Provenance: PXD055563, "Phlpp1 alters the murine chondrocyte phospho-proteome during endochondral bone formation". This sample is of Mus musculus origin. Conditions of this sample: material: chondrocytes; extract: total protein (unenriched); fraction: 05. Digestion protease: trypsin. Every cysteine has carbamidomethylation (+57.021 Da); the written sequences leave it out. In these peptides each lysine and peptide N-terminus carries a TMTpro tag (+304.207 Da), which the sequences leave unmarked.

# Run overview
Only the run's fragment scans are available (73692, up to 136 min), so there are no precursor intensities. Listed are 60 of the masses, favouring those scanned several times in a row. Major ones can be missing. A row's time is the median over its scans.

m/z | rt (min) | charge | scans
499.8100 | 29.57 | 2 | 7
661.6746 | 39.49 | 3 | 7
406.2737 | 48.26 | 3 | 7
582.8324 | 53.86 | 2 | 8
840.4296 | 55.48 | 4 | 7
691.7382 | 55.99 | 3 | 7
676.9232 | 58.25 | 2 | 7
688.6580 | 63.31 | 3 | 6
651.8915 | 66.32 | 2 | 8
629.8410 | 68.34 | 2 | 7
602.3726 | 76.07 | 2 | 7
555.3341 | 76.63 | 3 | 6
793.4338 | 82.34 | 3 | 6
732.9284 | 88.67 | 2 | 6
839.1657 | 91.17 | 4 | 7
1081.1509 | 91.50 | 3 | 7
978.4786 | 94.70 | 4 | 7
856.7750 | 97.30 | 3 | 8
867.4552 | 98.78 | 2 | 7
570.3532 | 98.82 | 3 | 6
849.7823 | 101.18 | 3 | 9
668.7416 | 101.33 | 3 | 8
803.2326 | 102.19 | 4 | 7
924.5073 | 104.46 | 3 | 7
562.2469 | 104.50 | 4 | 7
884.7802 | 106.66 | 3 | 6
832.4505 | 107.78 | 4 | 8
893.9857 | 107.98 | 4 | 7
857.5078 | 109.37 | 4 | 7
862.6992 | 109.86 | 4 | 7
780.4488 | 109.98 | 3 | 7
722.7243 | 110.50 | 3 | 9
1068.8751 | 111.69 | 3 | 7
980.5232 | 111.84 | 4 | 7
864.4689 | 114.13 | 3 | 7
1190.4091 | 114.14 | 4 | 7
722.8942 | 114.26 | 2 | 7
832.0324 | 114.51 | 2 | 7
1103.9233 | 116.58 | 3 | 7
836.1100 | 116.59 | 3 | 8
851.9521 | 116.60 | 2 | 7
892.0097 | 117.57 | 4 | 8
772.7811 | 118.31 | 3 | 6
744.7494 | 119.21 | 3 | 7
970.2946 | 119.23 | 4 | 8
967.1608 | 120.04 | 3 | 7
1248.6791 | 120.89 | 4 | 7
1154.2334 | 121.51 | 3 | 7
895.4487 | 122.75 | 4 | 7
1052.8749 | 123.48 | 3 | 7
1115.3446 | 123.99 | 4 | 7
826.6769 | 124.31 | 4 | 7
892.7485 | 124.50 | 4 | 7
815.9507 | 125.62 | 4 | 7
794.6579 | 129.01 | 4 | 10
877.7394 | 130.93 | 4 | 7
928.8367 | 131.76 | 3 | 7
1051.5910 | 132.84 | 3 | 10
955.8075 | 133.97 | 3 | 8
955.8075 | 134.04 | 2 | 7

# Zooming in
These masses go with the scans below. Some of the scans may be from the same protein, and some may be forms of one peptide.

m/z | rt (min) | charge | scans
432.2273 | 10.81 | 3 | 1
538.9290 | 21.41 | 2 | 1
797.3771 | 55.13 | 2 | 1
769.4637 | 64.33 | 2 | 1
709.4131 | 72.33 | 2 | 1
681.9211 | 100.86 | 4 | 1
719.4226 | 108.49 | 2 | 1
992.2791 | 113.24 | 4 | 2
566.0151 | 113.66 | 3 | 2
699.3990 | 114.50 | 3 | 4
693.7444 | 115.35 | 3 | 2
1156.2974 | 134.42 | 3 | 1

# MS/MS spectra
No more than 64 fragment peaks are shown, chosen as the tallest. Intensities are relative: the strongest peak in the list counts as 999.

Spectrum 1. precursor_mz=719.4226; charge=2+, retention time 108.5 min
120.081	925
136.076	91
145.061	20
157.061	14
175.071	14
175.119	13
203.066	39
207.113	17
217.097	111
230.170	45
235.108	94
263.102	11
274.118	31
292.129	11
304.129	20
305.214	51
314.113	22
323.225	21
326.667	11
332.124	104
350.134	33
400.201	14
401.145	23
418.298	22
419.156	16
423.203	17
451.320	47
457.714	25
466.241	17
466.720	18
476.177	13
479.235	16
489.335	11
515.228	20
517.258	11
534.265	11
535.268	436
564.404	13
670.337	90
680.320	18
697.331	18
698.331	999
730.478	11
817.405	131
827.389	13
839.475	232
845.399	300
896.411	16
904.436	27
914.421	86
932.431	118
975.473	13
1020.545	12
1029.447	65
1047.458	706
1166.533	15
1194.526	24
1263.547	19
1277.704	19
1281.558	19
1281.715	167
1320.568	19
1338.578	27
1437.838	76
Hits:
1. LAQLLEGYAR (prob. 90%)
Peak labels: 175.119 [y1+]; 466.241 [y4+]; 1020.545 [y9+]; 418.298 [b1+]; 489.335 [b2+]; 730.478 [b4+]; 1437.838 [prec+]; 136.076 [Imm-Y]; 305.214 [intact tag]

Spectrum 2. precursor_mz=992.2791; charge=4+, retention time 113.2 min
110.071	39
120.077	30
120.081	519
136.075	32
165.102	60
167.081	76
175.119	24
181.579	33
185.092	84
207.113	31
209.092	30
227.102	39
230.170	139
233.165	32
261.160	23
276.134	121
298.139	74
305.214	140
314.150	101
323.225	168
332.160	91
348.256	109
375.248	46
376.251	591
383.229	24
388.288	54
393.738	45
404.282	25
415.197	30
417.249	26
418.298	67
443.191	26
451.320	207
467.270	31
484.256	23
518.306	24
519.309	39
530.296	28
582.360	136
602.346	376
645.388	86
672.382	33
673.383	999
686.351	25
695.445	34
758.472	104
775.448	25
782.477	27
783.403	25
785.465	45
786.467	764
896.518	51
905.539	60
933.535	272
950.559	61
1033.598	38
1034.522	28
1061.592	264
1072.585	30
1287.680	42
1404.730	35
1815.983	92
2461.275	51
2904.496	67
Hits:
1. APEALFQPHLINVEGVGVAELLFNTIQAADIDTR (prob. 60%)
Peak labels: 175.119 [y1+]; 376.251 [b1+]; 602.346 [b3+]; 673.383 [b4+]; 786.467 [b5+]; 933.535 [b6+]; 1061.592 [b7+]; 348.256 [a1+]; 645.388 [a4+]; 758.472 [a5+]; 905.539 [a6+]; 1033.598 [a7+]; 209.092 [int. PE-H2O]; 227.102 [int. PE]; 233.165 [int. LF-CO]; 261.160 [int. LF]; 276.134 [int. FQ]; 298.139 [int. PEA]; 686.351 [int. PEALFQ]; 110.071 [Imm-H]; 120.081 [Imm-F]; 305.214 [intact tag]

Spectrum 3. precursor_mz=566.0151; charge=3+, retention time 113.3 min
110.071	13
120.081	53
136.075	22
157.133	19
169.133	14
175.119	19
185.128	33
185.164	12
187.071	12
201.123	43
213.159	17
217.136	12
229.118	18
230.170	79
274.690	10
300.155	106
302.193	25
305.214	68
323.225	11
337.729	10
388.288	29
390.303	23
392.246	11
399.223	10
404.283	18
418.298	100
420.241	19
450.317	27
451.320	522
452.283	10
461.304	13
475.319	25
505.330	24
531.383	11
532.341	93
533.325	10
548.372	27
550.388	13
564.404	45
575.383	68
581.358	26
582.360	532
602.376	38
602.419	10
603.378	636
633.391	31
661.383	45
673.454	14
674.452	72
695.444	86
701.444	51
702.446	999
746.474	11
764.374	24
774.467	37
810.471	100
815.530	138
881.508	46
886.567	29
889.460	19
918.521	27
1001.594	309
Hits:
1. LGGAVLADIMK (prob. 99%)
Peak labels: 451.320 [y1+]; 582.360 [y2+]; 695.444 [y3+]; 810.471 [y4+]; 881.508 [y5+]; 418.298 [b1+]; 475.319 [b2+]; 532.341 [b3+]; 603.378 [b4+]; 702.446 [b5+]; 815.530 [b6+]; 886.567 [b7+]; 1001.594 [b8+]; 390.303 [a1+]; 575.383 [a4+]; 674.452 [a5+]; 157.133 [int. LA-CO]; 185.128 [int. LA]; 185.164 [int. VL-CO]; 187.071 [int. AD]; 201.123 [int. DI-CO]; 213.159 [int. VL]; 229.118 [int. DI]; 300.155 [int. LAD]; 399.223 [int. VLAD]; 305.214 [intact tag]

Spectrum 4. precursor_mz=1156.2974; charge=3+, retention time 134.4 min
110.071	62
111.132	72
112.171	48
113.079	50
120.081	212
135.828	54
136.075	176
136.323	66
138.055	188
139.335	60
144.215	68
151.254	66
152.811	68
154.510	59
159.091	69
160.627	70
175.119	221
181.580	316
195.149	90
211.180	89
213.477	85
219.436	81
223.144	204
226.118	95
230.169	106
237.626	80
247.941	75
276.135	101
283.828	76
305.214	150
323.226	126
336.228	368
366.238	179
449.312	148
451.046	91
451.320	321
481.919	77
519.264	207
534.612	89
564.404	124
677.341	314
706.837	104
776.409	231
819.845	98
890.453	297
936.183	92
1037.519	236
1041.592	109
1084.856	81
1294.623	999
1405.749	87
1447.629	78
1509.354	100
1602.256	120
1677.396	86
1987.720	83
Hits:
1. DQEVNFQEYVAFLGALALIYNEALK (prob. 90%)
Peak labels: 451.320 [y1+]; 564.404 [y2+]; 1041.592 [y6+]; 677.341 [b3+]; 776.409 [b4+]; 890.453 [b5+]; 1037.519 [b6+]; 1294.623 [b8+]; 120.081 [Imm-F]; 136.075 [Imm-Y]; 305.214 [intact tag]

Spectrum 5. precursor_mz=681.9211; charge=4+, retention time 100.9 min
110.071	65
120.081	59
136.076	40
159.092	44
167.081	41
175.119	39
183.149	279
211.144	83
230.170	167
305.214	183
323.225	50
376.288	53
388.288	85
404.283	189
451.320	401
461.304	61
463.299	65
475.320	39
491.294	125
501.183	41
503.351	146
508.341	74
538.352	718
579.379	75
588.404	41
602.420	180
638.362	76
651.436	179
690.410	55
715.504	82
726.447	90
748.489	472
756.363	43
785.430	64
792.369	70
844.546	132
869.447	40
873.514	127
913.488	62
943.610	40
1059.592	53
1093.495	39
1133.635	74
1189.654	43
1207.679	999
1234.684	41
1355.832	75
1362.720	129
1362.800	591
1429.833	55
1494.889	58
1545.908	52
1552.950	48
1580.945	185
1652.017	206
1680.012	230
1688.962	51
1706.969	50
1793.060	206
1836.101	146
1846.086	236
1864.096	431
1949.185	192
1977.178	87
Hits:
1. VVVLEVQQRPQVPSIPISK (prob. 99%)
Peak labels: 451.320 [y1+]; 538.352 [y2+]; 651.436 [y3+]; 748.489 [y4+]; 404.283 [b1+]; 503.351 [b2+]; 602.420 [b3+]; 715.504 [b4+]; 844.546 [b5+]; 943.610 [b6+]; 1355.832 [b9+]; 1580.945 [b11+]; 1680.012 [b12+]; 1864.096 [b14+]; 1977.178 [b15+]; 1846.086 [b14-H2O+]; 376.288 [a1+]; 1552.950 [a11+]; 1652.017 [a12+]; 1836.101 [a14+]; 1949.185 [a15+]; 183.149 [int. IP-CO]; 211.144 [int. IP]; 305.214 [intact tag]

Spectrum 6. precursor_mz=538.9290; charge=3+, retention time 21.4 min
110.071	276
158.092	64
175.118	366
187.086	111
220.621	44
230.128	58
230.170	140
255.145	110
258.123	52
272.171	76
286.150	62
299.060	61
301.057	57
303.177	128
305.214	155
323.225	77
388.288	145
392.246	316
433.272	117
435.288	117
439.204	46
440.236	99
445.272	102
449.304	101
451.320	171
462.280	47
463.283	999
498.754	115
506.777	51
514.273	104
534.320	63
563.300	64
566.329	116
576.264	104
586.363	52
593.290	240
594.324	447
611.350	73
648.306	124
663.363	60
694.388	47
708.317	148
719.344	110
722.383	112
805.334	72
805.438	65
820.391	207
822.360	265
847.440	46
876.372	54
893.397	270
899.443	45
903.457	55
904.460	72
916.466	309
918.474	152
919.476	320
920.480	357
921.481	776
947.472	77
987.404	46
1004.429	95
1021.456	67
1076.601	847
Hits:
1. SAMQANDH[Oxidation]HQR (prob. 90%)
2. SAMQANDHH[Oxidation]QR (prob. 10%)
Peak labels (first sequence): 175.118 [y1+]; 303.177 [y2+]; 440.236 [y3+]; 220.621 [y3++]; 593.290 [y4+]; 708.317 [y5+]; 822.360 [y6+]; 893.397 [y7+]; 1021.456 [y8+]; 392.246 [b1+]; 463.283 [b2+]; 594.324 [b3+]; 722.383 [b4+]; 158.092 [y1-NH3+]; 286.150 [y2-NH3+]; 576.264 [y4-NH3+]; 805.334 [y6-NH3+]; 876.372 [y7-NH3+]; 1004.429 [y8-NH3+]; 445.272 [b2-H2O+]; 435.288 [a2+]; 566.329 [a3+]; 694.388 [a4+]; 110.071 [Imm-H]; 305.214 [intact tag]

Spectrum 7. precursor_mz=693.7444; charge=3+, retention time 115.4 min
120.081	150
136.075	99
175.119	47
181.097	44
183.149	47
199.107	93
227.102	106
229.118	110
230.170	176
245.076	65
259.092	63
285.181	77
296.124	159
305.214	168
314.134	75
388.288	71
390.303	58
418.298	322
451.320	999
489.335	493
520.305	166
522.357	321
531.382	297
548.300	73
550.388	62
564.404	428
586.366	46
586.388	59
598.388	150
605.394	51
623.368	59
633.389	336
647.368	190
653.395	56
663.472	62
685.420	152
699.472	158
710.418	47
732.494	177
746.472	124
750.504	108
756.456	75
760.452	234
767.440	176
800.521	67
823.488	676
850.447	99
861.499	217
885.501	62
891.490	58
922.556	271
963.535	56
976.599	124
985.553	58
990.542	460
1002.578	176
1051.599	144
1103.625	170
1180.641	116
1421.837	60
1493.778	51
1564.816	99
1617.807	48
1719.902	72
Hits:
1. TNLLDELPESVLK (prob. 99%)
Peak labels: 451.320 [y1+]; 564.404 [y2+]; 663.472 [y3+]; 750.504 [y4+]; 976.599 [y6+]; 520.305 [b2+]; 633.389 [b3+]; 746.472 [b4+]; 861.499 [b5+]; 990.542 [b6+]; 1103.625 [b7+]; 732.494 [y4-H2O+]; 605.394 [a3+]; 296.124 [int. PES-H2O]; 314.134 [int. PES]; 305.214 [intact tag]
Likely interfering peptide: LIYEVEEMGGMAK [z=3] - 522.357 [y2+]; 531.382 [b2+]; 653.395 [y3+]; 710.418 [y4+]; 767.440 [y5+]; 823.488 [b4+]; 922.556 [b5+]; 1051.599 [b6+]; 1180.641 [b7+]

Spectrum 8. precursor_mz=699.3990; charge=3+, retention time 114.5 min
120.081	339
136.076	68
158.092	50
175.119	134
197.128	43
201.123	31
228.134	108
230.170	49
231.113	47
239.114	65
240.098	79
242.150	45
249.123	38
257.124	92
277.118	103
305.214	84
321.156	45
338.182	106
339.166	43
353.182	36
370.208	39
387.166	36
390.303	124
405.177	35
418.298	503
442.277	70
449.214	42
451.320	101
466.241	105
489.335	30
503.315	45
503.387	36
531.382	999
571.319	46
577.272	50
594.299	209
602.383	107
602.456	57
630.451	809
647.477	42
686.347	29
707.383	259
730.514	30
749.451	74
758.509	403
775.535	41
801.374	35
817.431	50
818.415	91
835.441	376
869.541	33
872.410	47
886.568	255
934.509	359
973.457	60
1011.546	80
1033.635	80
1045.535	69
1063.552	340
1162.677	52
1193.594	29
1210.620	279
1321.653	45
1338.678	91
Hits:
1. ILVQQFEVQLQQYR (prob. 99%)
Peak labels: 175.119 [y1+]; 338.182 [y2+]; 466.241 [y3+]; 594.299 [y4+]; 707.383 [y5+]; 835.441 [y6+]; 934.509 [y7+]; 1063.552 [y8+]; 1210.620 [y9+]; 1338.678 [y10+]; 418.298 [b1+]; 531.382 [b2+]; 630.451 [b3+]; 758.509 [b4+]; 886.568 [b5+]; 1033.635 [b6+]; 1162.677 [b7+]; 158.092 [y1-NH3+]; 321.156 [y2-NH3+]; 449.214 [y3-NH3+]; 577.272 [y4-NH3+]; 818.415 [y6-NH3+]; 1045.535 [y8-H2O+]; 1193.594 [y9-NH3+]; 1321.653 [y10-NH3+]; 869.541 [b5-NH3+]; 390.303 [a1+]; 503.387 [a2+]; 602.456 [a3+]; 730.514 [a4+]; 228.134 [int. VQ]; 242.150 [int. QL]; 249.123 [int. FE-CO]; 257.124 [int. QQ]; 277.118 [int. FE]; 370.208 [int. QLQ]; 387.166 [int. QFE-H2O]; 405.177 [int. QFE]; 120.081 [Imm-F]; 136.076 [Imm-Y]; 305.214 [intact tag]

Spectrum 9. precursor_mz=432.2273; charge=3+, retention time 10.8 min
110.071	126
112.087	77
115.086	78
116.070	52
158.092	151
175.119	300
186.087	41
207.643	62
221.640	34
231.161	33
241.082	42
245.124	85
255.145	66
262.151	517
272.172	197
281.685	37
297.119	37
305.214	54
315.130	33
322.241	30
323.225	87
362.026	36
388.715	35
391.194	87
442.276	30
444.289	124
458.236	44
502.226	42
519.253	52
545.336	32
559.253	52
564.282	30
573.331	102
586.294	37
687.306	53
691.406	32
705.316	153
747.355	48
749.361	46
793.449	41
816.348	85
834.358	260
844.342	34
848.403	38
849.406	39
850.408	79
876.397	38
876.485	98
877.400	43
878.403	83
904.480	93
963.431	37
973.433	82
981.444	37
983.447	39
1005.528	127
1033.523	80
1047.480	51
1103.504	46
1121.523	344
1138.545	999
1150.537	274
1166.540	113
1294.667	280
Hits:
1. REEGQESR (prob. 99%)
Peak labels: 175.119 [y1+]; 262.151 [y2+]; 391.194 [y3+]; 519.253 [y4+]; 705.316 [y6+]; 834.358 [y7+]; 231.161 [b1++]; 388.715 [b4++]; 904.480 [b5+]; 1033.523 [b6+]; 158.092 [y1-NH3+]; 245.124 [y2-NH3+]; 502.226 [y4-NH3+]; 559.253 [y5-NH3+]; 687.306 [y6-H2O+]; 816.348 [y7-H2O+]; 573.331 [b2-NH3+]; 691.406 [a3+]; 876.485 [a5+]; 1005.528 [a6+]; 1294.667 [prec+]; 297.119 [int. EGQ-H2O]; 315.130 [int. EGQ]; 112.087 [Imm-R-NH3]; 305.214 [intact tag]

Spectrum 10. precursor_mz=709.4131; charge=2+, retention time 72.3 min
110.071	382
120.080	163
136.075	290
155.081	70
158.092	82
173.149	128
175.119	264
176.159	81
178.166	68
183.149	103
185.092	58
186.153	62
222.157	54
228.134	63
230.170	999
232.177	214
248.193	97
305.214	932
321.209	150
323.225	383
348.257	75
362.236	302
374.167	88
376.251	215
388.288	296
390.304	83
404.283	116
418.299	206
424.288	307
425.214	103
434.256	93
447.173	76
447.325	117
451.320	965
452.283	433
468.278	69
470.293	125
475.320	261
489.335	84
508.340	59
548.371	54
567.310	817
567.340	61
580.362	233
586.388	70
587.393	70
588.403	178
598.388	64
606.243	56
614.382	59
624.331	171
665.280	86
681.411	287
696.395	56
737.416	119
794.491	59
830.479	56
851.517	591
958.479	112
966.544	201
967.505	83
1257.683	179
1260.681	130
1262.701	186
Hits:
1. FN[Deamidated]GITEK (prob. 99%)
Peak labels: 451.320 [y1+]; 580.362 [y2+]; 681.411 [y3+]; 794.491 [y4+]; 851.517 [y5+]; 966.544 [y6+]; 452.283 [b1+]; 567.310 [b2+]; 624.331 [b3+]; 737.416 [b4+]; 967.505 [b6+]; 424.288 [a1+]; 120.080 [Imm-F]; 305.214 [intact tag]

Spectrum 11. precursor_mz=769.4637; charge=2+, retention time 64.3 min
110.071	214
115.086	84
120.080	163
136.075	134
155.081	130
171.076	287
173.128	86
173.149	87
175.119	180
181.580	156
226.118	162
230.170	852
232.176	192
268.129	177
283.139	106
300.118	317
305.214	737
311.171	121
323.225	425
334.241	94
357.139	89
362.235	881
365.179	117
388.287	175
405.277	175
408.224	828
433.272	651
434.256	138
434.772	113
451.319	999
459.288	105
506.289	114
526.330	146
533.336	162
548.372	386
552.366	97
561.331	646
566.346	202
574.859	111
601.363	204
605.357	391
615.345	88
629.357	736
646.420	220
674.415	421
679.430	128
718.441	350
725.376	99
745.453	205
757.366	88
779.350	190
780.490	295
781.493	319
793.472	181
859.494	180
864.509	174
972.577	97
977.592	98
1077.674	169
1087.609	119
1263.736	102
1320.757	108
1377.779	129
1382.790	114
Hits:
1. QQIANLDK (prob. 99%)
Peak labels: 451.319 [y1+]; 566.346 [y2+]; 679.430 [y3+]; 793.472 [y4+]; 864.509 [y5+]; 977.592 [y6+]; 433.272 [b1+]; 561.331 [b2+]; 674.415 [b3+]; 745.453 [b4+]; 859.494 [b5+]; 972.577 [b6+]; 1087.609 [b7+]; 405.277 [a1+]; 533.336 [a2+]; 646.420 [a3+]; 305.214 [intact tag]

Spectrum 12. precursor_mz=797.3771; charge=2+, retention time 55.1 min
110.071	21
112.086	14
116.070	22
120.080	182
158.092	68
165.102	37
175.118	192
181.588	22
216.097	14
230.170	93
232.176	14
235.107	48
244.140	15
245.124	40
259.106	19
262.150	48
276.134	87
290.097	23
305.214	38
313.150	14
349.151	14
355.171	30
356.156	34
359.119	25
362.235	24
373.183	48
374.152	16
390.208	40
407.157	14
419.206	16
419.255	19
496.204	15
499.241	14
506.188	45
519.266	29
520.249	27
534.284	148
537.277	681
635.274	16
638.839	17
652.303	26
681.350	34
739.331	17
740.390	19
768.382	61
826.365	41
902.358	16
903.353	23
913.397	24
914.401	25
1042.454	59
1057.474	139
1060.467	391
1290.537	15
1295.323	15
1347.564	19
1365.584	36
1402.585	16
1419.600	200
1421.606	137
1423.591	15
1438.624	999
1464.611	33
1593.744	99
Hits:
1. GGDFSSSDFQSR (prob. 99%)
Peak labels: 175.118 [y1+]; 262.150 [y2+]; 390.208 [y3+]; 537.277 [y4+]; 652.303 [y5+]; 739.331 [y6+]; 826.365 [y7+]; 913.397 [y8+]; 1060.467 [y9+]; 362.235 [b1+]; 419.255 [b2+]; 534.284 [b3+]; 681.350 [b4+]; 768.382 [b5+]; 1057.474 [b8+]; 158.092 [y1-NH3+]; 244.140 [y2-H2O+]; 245.124 [y2-NH3+]; 373.183 [y3-NH3+]; 519.266 [y4-H2O+]; 520.249 [y4-NH3+]; 635.274 [y5-NH3+]; 1042.454 [y9-H2O+]; 740.390 [a5+]; 1593.744 [prec+]; 216.097 [int. QS]; 235.107 [int. FS]; 276.134 [int. FQ]; 290.097 [int. SSD]; 407.157 [int. GDFS]; 112.086 [Imm-R-NH3]; 120.080 [Imm-F]; 305.214 [intact tag]; 914.401 [y8+ isotope]

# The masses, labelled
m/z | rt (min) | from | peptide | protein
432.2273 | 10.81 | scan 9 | REEGQESR | Rbm6
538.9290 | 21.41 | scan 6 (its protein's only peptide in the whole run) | SAMQANDH[Oxidation]HQR (site uncertain) | Slc7a2 (rests on one peptide)
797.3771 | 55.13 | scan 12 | GGDFSSSDFQSR | Rbm6
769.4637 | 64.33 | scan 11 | QQIANLDK | Usp39
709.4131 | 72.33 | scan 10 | FN[Deamidated]GITEK | Usp39
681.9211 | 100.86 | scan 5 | VVVLEVQQRPQVPSIPISK | Usp19
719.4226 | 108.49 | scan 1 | LAQLLEGYAR | Usp19
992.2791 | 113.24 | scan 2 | APEALFQPHLINVEGVGVAELLFNTIQAADIDTR (uncertain) | Actr2, if the peptide is right
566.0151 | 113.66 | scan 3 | LGGAVLADIMK | Actr2
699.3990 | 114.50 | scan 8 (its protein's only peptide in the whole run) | ILVQQFEVQLQQYR | Nup58 (rests on one peptide)
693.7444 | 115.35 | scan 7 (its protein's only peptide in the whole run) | TNLLDELPESVLK | Vrk2 (rests on one peptide)
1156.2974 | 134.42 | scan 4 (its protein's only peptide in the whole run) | DQEVNFQEYVAFLGALALIYNEALK | S100a6 (rests on one peptide)

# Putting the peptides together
- Scans 1 and 5: 2 peptides of Ubiquitin carboxyl-terminal hydrolase 19 (Usp19, Q3UJD6). These scans cover residues 814-832 and 898-907 of its 1360 residues.
- Scans 9 and 12: 2 peptides of RNA binding motif protein 6 (Rbm6, S4R1W5). These scans cover residues 97-108 and 604-611 of its 1118 residues.
- Scans 10 and 11: 2 peptides of Ubiquitin carboxyl-terminal hydrolase 39 (Usp39, Q3TIX9). These scans cover residues 199-206 and 421-427 of its 564 residues.